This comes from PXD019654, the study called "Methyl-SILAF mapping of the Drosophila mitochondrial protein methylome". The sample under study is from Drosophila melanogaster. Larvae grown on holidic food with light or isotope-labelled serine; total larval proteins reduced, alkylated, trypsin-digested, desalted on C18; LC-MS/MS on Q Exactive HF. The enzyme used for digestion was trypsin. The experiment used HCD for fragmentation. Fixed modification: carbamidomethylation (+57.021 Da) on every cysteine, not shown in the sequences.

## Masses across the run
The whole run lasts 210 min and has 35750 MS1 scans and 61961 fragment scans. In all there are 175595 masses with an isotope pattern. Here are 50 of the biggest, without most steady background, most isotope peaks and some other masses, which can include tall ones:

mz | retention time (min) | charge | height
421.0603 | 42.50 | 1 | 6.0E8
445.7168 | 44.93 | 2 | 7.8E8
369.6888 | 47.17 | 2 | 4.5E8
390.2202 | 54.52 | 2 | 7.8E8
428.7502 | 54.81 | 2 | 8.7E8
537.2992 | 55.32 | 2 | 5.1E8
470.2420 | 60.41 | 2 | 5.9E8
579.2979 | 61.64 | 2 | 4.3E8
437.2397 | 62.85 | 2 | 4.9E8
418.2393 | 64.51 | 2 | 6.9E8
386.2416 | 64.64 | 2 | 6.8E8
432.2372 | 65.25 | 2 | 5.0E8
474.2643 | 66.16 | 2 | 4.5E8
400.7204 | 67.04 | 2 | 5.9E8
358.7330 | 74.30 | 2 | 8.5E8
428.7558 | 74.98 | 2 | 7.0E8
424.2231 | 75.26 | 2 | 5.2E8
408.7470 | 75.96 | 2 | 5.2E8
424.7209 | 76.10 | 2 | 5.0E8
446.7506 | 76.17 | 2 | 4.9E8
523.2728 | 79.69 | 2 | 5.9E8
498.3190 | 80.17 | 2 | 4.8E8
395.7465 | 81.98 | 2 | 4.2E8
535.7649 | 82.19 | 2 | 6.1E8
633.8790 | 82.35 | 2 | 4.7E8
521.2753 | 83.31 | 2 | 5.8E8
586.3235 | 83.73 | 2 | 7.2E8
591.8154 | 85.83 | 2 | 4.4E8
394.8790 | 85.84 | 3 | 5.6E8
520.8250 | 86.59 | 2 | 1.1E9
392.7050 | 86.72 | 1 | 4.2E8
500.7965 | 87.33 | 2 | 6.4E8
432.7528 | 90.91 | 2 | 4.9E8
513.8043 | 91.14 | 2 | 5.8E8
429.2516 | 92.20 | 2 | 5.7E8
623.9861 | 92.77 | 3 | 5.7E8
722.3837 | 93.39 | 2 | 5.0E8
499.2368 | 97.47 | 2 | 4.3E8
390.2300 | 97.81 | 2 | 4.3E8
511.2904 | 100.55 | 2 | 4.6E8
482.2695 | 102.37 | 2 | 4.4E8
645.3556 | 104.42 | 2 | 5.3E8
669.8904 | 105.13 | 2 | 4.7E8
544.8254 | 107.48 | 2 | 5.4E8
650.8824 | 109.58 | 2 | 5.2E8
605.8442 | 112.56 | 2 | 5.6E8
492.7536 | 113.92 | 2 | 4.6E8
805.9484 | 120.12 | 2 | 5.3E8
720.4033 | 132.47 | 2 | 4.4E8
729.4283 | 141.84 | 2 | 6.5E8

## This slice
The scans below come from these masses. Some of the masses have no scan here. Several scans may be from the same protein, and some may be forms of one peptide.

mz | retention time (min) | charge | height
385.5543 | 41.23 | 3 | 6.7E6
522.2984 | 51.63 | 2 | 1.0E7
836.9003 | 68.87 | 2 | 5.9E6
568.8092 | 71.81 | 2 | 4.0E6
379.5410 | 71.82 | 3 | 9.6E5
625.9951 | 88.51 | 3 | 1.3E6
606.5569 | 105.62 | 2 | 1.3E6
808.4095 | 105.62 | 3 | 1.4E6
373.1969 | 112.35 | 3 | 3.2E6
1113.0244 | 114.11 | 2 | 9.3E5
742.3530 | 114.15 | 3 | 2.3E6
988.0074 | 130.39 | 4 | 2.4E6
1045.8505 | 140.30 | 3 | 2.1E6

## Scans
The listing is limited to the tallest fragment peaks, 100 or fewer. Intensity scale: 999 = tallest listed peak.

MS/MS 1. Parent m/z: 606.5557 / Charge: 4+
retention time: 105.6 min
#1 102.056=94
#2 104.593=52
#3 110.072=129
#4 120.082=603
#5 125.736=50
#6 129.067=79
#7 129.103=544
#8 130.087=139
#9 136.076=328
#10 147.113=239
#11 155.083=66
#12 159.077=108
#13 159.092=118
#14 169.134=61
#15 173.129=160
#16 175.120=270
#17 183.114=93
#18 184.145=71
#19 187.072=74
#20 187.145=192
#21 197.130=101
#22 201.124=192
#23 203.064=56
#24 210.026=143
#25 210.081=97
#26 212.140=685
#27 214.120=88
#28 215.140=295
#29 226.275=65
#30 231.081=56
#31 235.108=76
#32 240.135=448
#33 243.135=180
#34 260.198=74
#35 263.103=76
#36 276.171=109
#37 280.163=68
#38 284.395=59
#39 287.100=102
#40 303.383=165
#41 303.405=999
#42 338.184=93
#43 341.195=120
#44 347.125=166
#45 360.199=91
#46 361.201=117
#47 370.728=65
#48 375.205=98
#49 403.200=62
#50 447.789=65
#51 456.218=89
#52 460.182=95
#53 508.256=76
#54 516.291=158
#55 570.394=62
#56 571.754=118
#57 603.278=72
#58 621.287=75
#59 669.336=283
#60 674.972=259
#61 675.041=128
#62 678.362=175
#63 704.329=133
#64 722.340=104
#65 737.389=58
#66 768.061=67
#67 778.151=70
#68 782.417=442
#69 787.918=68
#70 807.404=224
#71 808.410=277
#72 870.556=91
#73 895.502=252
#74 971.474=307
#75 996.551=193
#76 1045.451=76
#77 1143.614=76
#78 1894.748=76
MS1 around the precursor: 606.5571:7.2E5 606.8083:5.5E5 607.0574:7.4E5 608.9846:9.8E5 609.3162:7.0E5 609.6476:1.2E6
Interpretation: FKESETLSAGNDFTIINVDGHK with an M+1 precursor
Estimated probability: 0.95
Protein: omega-amidase (Dmel\CG8132, Q9VHE4)
Identified fragments: y1+ 147.113, y3+ 341.195, y4+ 456.218, y6+ 669.336, y7+ 782.417, y8+ 895.502, y9+ 996.551, y10+ 1143.614, b2+ 276.171, b5+ 621.287, b6+ 722.340, y1-H2O+ 129.103, y1-NH3+ 130.087, b5-H2O+ 603.278, b6-H2O+ 704.329, int GND 287.100, Imm-E 102.056, Imm-H 110.072, Imm-F 120.082

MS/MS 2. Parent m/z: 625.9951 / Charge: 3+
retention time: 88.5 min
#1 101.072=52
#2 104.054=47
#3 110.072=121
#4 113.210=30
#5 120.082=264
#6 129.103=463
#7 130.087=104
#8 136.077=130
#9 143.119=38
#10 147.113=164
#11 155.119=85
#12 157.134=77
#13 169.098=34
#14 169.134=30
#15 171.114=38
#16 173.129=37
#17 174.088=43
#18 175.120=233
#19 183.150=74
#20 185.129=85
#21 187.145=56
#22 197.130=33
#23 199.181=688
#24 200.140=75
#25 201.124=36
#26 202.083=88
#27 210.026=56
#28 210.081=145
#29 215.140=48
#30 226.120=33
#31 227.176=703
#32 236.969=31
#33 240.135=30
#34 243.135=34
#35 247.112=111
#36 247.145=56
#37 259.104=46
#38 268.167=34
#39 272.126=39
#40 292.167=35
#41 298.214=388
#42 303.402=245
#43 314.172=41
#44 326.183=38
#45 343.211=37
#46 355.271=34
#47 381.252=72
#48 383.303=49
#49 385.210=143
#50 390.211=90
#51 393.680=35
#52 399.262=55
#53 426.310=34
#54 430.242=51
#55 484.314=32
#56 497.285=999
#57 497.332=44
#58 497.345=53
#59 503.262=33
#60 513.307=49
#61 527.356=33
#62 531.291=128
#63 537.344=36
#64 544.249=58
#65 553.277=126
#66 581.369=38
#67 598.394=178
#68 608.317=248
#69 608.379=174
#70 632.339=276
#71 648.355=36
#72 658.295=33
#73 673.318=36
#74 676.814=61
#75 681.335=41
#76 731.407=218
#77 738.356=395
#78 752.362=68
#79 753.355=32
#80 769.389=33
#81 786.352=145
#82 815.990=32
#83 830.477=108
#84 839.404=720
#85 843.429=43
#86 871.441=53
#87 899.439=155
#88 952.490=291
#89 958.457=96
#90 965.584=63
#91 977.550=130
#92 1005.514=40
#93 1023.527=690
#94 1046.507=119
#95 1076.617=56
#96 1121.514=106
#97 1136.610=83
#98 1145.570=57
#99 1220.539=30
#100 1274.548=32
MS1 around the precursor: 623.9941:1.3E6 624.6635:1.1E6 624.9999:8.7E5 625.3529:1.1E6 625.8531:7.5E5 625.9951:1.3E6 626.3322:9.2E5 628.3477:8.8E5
Interpretation: SRANDNQLFVVTTSPAR
Estimated probability: 0.99
Protein: omega-amidase (Dmel\CG8132, Q9VHE4)
Identified fragments: y1+ 175.120, y3+ 343.211, y4+ 430.242, y5+ 531.291, y6+ 632.339, y7+ 731.407, y8+ 830.477, y9+ 977.550, b5+ 544.249, b6+ 658.295, b7+ 786.352, b7++ 393.680, b8+ 899.439, b9+ 1046.507, b10+ 1145.570, y3-NH3+ 326.183, a8+ 871.441, Imm-Q 101.072, Imm-F 120.082

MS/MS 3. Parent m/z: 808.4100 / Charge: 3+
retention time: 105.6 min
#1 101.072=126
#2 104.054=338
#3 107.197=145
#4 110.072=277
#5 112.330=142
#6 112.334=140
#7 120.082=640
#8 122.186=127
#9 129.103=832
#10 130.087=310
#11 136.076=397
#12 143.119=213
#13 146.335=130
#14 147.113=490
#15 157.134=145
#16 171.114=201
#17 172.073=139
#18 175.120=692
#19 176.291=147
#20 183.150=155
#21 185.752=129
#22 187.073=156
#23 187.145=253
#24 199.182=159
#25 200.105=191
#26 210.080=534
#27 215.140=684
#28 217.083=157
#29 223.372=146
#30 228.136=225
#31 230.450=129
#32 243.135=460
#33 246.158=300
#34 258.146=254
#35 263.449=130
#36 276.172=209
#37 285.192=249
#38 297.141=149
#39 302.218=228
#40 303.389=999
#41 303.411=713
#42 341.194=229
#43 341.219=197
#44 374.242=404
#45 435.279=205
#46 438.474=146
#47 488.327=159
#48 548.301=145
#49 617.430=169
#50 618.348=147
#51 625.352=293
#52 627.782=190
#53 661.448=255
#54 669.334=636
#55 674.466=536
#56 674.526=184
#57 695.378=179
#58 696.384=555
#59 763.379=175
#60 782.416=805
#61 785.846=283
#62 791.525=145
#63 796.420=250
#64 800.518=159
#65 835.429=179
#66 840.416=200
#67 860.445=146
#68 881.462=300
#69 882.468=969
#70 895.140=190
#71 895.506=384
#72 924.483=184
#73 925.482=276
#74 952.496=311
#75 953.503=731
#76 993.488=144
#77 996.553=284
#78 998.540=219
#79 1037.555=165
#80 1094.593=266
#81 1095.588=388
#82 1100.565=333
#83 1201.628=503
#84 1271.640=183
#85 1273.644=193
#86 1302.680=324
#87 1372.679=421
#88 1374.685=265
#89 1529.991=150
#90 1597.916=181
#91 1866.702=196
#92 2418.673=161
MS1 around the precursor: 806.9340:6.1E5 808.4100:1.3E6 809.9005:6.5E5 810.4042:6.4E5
Interpretation: FKESETLSAGNDFTIINVDGHK with an M+1 precursor
Estimated probability: 0.90
Protein: omega-amidase (Dmel\CG8132, Q9VHE4)
Identified fragments: y1+ 147.113, y3+ 341.194, y6+ 669.334, y7+ 782.416, y8+ 895.506, y9+ 996.553, y12+ 1372.679, b2+ 276.172, b7+ 835.429, b9+ 993.488, y1-H2O+ 129.103, y1-NH3+ 130.087, Imm-H 110.072, Imm-F 120.082

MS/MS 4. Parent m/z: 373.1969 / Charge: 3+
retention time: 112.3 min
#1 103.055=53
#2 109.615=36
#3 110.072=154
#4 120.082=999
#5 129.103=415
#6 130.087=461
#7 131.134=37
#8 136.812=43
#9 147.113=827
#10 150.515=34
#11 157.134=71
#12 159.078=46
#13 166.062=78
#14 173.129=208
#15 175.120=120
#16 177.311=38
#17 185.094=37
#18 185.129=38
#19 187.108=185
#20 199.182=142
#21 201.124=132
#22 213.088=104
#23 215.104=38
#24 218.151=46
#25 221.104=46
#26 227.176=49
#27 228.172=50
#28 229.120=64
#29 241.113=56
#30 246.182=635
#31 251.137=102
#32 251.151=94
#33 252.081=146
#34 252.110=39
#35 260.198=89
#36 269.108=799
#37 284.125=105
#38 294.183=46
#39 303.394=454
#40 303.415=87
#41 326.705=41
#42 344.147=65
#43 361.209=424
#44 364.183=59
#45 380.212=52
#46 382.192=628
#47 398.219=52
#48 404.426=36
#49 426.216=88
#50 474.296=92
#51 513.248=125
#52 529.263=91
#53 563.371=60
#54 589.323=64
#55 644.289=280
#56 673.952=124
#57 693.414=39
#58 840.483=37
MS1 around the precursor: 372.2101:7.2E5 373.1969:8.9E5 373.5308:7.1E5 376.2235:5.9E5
Interpretation: MHLFDIDVK
Estimated probability: 0.99
Protein: omega-amidase (Dmel\CG8132, Q9VHE4)
Identified fragments: y1+ 147.113, y2+ 246.182, y3+ 361.209, y4+ 474.296, y5+ 589.323, b2+ 269.108, b3+ 382.192, b4+ 529.263, b5+ 644.289, y1-H2O+ 129.103, y1-NH3+ 130.087, y2-H2O+ 228.172, b3-H2O+ 364.183, a2+ 241.113, int DV-CO 187.108, int DI-CO 201.124, int DV 215.104, int DI 229.120, int HL 251.151, int DID 344.147, int HLF 398.219, int HLFD 513.248, Imm-H 110.072, Imm-F 120.082

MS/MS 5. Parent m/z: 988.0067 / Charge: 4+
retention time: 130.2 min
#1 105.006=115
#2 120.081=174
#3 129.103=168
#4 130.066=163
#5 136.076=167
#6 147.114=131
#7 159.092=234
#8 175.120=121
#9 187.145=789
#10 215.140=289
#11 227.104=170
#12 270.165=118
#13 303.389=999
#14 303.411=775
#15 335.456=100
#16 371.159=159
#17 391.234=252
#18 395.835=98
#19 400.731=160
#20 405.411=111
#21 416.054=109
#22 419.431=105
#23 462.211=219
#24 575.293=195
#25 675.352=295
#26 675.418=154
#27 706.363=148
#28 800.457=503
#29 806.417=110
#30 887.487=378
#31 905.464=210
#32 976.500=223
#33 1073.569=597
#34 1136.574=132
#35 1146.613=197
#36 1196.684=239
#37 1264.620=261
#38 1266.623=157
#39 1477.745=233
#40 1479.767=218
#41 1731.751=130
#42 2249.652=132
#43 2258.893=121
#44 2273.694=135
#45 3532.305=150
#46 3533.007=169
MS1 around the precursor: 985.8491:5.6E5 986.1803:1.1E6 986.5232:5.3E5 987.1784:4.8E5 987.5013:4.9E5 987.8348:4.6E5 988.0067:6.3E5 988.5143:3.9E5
Interpretation: KHQVYIVGGTIPELGENDAIYNTCTVWSPTGDLVAK with an M+3 precursor
Estimated probability: 0.35
Alternative assignments: KHQVYIVGGTIPELGEN[Deamidated]DAIYNTCTVWSPTGDLVAK with an M+2 precursor, probability 0.20; something else, probability 0.45
Protein: omega-amidase (Dmel\CG8132, Q9VHE4), if the peptide is right
Identified fragments, taking the likeliest candidate: y1+ 147.114, y8+ 800.457, y8++ 400.731, y9+ 887.487, y10+ 1073.569, b11+ 1196.684, y1-H2O+ 129.103, int PTGD 371.159, Imm-Y 136.076, Imm-W 159.092

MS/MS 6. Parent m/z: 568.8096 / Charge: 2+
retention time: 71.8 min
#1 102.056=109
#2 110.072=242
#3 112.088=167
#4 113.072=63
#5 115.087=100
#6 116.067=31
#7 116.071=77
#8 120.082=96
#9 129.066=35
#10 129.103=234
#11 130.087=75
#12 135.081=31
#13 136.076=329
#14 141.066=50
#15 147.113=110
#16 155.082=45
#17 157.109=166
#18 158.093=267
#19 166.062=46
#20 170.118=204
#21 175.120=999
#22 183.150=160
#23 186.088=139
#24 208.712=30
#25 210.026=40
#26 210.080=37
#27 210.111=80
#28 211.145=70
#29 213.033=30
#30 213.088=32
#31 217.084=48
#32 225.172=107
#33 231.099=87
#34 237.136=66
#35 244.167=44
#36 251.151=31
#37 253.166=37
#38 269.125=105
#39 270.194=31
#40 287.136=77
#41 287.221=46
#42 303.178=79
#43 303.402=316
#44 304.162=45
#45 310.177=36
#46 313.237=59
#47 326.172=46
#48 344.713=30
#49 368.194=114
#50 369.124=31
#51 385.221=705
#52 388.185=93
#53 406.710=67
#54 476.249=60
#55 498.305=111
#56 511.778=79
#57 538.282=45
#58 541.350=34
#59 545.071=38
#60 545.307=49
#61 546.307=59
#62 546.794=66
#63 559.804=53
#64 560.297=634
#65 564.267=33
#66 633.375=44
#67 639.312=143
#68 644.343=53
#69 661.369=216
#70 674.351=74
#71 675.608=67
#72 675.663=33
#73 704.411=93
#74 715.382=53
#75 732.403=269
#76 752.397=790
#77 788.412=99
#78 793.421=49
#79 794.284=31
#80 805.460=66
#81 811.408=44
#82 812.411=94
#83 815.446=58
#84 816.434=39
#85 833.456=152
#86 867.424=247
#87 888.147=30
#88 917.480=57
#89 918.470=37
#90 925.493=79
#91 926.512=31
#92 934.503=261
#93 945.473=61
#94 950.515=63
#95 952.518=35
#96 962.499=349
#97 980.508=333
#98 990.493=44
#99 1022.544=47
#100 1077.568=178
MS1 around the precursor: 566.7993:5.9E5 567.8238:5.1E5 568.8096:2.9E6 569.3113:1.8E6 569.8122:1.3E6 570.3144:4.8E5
Interpretation: RLDLYATER
Estimated probability: 0.99
Protein: omega-amidase (Dmel\CG8132, Q9VHE4)
Identified fragments: y1+ 175.120, y2+ 304.162, y4+ 476.249, y5+ 639.312, y6+ 752.397, y7+ 867.424, y8+ 980.508, b2+ 270.194, b3+ 385.221, b4+ 498.305, b5+ 661.369, b6+ 732.403, b7+ 833.456, b8+ 962.499, y1-H2O+ 157.109, y1-NH3+ 158.093, y2-NH3+ 287.136, y3-NH3+ 388.185, b2-NH3+ 253.166, b3-NH3+ 368.194, b5-NH3+ 644.343, b6-NH3+ 715.382, b7-H2O+ 815.446, b7-NH3+ 816.434, b8-NH3+ 945.473, a5+ 633.375, a6+ 704.411, a7+ 805.460, a8+ 934.503, precursor-H2O++ 559.804, precursor-NH3++ 560.297, int TE-H2O 213.088, int TE 231.099, Imm-E 102.056, Imm-R-NH3 112.088, Imm-Y 136.076

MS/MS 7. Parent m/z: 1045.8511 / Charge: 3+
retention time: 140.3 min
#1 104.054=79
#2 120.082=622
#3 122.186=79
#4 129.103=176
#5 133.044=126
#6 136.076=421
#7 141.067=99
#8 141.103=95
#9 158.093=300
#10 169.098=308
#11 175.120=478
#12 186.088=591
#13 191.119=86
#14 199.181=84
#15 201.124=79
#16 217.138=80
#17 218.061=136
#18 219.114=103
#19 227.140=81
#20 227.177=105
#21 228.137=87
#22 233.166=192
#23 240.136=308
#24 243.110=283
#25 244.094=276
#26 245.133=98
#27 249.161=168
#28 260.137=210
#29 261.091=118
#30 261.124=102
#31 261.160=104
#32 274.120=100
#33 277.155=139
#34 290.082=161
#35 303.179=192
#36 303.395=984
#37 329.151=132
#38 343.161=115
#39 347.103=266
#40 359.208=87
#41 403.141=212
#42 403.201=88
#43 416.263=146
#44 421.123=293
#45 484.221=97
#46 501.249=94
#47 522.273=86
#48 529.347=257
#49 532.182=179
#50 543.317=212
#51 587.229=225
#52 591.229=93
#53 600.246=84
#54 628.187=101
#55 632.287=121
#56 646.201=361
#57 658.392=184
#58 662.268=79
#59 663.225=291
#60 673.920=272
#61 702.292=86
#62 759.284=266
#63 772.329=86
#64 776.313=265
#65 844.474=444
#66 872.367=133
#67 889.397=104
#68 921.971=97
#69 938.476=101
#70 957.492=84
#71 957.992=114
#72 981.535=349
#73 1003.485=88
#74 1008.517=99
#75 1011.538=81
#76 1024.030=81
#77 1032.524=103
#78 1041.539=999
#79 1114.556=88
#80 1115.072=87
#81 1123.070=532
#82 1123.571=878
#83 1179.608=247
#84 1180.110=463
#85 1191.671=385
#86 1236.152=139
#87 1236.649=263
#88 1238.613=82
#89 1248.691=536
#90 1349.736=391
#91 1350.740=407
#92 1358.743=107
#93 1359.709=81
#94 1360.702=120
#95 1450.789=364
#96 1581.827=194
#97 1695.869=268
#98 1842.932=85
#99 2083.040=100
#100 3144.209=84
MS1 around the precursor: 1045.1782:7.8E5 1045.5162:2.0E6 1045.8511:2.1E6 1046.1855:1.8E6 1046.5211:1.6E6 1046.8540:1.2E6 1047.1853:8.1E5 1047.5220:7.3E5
Interpretation: NAGCEMIIYPAAFNMTTGPLHWELLQR with an M+2 precursor
Estimated probability: 0.99
Protein: omega-amidase (Dmel\CG8132, Q9VHE4)
Identified fragments: y1+ 175.120, y2+ 303.179, y3+ 416.263, y4+ 529.347, y5+ 658.392, y6+ 844.474, y7+ 981.535, y9+ 1191.671, y10+ 1248.691, y11+ 1349.736, y12+ 1450.789, y13+ 1581.827, y14+ 1695.869, y15+ 1842.932, y15++ 921.971, y16++ 957.492, y18++ 1041.539, y19++ 1123.070, y20++ 1179.608, y21++ 1236.152, b2+ 186.088, b3+ 243.110, b4+ 403.141, b5+ 532.182, b6+ 663.225, b7+ 776.313, b8+ 889.397, y18-H2O++ 1032.524, y19-NH3++ 1114.556, b6-NH3+ 646.201, b7-NH3+ 759.284, b8-NH3+ 872.367, a2+ 158.093, int PA-CO 141.103, int PA 169.098, int AF-CO 191.119, int II-CO 199.181, int MI-CO 217.138, int GC 218.061, int AF 219.114, int II 227.177, int PAA 240.136, int MI 245.133, int IY-CO 249.161, int EM 261.091, int YP 261.124, int IY 277.155, int CE 290.082, int GCE 347.103, int YPAA 403.201, int CEM 421.123, int PAAFN 501.249, int PAAFNM 632.287, Imm-M 104.054, Imm-F 120.082, Imm-C(cam) 133.044, Imm-Y 136.076, y16++ isotope 957.992, y19++ isotope 1123.571, y20++ isotope 1180.110, y21++ isotope 1236.649, y11+ isotope 1350.740

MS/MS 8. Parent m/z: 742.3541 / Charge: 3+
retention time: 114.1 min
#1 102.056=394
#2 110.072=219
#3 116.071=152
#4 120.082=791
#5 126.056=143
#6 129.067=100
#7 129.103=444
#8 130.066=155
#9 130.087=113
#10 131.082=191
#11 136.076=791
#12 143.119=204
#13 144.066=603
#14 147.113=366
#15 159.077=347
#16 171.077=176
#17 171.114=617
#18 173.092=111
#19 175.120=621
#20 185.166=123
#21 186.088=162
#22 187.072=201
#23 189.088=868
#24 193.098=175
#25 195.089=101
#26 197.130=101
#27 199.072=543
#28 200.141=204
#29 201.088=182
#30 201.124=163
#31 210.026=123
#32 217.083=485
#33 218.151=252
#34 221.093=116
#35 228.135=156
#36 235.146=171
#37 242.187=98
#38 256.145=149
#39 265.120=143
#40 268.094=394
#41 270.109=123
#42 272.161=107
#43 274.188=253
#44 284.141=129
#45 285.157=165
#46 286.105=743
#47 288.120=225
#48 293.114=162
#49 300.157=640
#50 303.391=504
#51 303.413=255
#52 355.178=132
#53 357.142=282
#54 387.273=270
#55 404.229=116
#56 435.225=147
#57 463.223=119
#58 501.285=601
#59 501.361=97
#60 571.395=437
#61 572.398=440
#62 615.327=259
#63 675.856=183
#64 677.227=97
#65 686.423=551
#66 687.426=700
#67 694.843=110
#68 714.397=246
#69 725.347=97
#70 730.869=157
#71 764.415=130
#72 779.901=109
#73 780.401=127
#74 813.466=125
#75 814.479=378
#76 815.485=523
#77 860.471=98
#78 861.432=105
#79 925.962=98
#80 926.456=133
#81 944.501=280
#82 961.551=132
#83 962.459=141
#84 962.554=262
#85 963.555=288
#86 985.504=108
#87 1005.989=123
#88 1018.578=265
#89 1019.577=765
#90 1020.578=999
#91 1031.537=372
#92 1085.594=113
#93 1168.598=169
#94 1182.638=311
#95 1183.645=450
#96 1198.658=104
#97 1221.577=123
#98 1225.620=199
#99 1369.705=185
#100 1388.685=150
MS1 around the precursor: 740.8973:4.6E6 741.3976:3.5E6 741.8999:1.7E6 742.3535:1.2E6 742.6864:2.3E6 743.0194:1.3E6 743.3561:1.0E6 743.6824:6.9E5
Interpretation: DTSAEYVAYGHSMVVNPWAK
Estimated probability: 0.99
Protein: omega-amidase (Dmel\CG8132, Q9VHE4)
Identified fragments: y1+ 147.113, y2+ 218.151, y3+ 404.229, y4+ 501.285, y5+ 615.327, y6+ 714.397, y7+ 813.466, y8+ 944.501, y9+ 1031.537, y10+ 1168.598, y11+ 1225.620, y12+ 1388.685, y12++ 694.843, y14++ 779.901, y15++ 861.432, b2+ 217.083, y1-H2O+ 129.103, y1-NH3+ 130.087, y2-H2O+ 200.141, y2-NH3+ 201.124, b2-H2O+ 199.072, b3-H2O+ 286.105, b4-H2O+ 357.142, a2+ 189.088, int SAE-H2O 270.109, int SAE 288.120, int PWA 355.178, int AEYV 463.223, Imm-E 102.056, Imm-H 110.072, Imm-Y 136.076, y14++ isotope 780.401

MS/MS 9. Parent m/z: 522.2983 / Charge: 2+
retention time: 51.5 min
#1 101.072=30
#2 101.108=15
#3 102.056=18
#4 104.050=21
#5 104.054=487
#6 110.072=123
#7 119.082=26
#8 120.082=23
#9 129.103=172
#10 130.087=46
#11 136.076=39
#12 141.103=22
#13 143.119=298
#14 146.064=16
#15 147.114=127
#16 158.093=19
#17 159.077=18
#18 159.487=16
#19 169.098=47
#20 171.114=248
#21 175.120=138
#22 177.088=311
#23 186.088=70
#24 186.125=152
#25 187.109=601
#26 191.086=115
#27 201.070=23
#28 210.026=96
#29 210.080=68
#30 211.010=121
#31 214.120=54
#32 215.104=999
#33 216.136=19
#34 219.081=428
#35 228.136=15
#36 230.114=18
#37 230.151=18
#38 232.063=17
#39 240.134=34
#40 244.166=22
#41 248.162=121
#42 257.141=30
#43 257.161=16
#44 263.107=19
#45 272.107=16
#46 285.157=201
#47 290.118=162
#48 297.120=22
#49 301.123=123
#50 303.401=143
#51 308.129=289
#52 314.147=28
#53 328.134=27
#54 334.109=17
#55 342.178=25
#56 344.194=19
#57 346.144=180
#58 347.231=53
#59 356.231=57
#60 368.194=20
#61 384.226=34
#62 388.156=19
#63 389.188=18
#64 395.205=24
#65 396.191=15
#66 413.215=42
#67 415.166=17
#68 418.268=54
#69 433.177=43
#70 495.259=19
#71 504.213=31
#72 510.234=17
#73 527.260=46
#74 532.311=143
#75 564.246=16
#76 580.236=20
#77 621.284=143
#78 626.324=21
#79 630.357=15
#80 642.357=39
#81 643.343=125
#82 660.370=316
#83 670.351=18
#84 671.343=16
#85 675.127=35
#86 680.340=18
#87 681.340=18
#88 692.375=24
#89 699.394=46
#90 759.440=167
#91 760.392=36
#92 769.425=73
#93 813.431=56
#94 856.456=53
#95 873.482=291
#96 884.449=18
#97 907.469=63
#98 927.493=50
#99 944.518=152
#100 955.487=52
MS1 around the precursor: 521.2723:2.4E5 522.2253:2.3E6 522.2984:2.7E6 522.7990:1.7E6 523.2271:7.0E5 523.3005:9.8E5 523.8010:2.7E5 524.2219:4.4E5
Interpretation: VANVQNAVTK
Estimated probability: 0.99
Protein: omega-amidase (Dmel\CG8132, Q9VHE4)
Identified fragments: y1+ 147.114, y2+ 248.162, y3+ 347.231, y4+ 418.268, y5+ 532.311, y6+ 660.370, y7+ 759.440, y8+ 873.482, y9+ 944.518, b2+ 171.114, b3+ 285.157, b4+ 384.226, b6+ 626.324, y1-H2O+ 129.103, y1-NH3+ 130.087, y2-H2O+ 230.151, y6-H2O+ 642.357, y6-NH3+ 643.343, y8-NH3+ 856.456, y9-NH3+ 927.493, b5-NH3+ 495.259, b7-NH3+ 680.340, a2+ 143.119, a3+ 257.161, a4+ 356.231, int QNA 314.147, int NVQ 342.178, int ANVQ 413.215, Imm-Q 101.072, Imm-K 101.108

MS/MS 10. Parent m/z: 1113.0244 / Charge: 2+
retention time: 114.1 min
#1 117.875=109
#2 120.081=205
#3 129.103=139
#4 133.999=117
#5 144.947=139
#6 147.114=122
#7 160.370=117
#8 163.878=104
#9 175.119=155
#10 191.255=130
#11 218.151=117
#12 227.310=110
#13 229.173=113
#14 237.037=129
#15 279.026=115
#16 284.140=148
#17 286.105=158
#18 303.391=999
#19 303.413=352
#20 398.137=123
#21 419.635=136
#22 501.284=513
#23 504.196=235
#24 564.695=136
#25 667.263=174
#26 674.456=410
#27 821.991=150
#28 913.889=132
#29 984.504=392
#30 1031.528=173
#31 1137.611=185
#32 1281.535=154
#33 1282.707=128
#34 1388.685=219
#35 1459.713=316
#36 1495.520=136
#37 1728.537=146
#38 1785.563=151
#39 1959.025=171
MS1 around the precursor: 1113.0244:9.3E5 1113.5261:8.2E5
Same neutral mass as scan 8, in a different charge state and at about the same time. Recurring here: scan 8's y1+, y2+, y4+, y9+ and y12+.
Interpretation: DTSAEYVAYGHSMVVNPWAK
Estimated probability: 0.90
Protein: omega-amidase (Dmel\CG8132, Q9VHE4)
Identified fragments: y1+ 147.114, y2+ 218.151, y4+ 501.284, y9+ 1031.528, y12+ 1388.685, y13+ 1459.713, b5+ 504.196, b6+ 667.263, b12+ 1281.535, y1-H2O+ 129.103, b3-H2O+ 286.105

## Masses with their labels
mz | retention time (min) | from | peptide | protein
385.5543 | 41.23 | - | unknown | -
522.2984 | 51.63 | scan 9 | VANVQNAVTK | omega-amidase (Q9VHE4)
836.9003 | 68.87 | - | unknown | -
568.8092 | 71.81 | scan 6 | RLDLYATER | omega-amidase (Q9VHE4)
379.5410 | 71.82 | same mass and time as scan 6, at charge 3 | RLDLYATER | omega-amidase (Q9VHE4)
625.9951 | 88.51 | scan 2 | SRANDNQLFVVTTSPAR | omega-amidase (Q9VHE4)
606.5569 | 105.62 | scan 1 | FKESETLSAGNDFTIINVDGHK with an M+1 precursor | omega-amidase (Q9VHE4)
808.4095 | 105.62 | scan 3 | FKESETLSAGNDFTIINVDGHK with an M+1 precursor | omega-amidase (Q9VHE4)
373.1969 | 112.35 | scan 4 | MHLFDIDVK | omega-amidase (Q9VHE4)
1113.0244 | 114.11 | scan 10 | DTSAEYVAYGHSMVVNPWAK | omega-amidase (Q9VHE4)
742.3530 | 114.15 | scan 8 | DTSAEYVAYGHSMVVNPWAK | omega-amidase (Q9VHE4)
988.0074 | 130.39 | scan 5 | KHQVYIVGGTIPELGENDAIYNTCTVWSPTGDLVAK with an M+3 precursor (only a guess) | omega-amidase (Q9VHE4), if the peptide is right
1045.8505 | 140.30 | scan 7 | NAGCEMIIYPAAFNMTTGPLHWELLQR with an M+2 precursor | omega-amidase (Q9VHE4)

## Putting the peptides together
- Scans 1, 2, 3, 4, 6, 7, 8, 9 and 10: 7 peptides of omega-amidase (Dmel\CG8132, Q9VHE4). These scans cover residues 22-31, 120-128, 133-154, 174-237 and 272-280 of its 283 residues. Scan 5 may belong here too.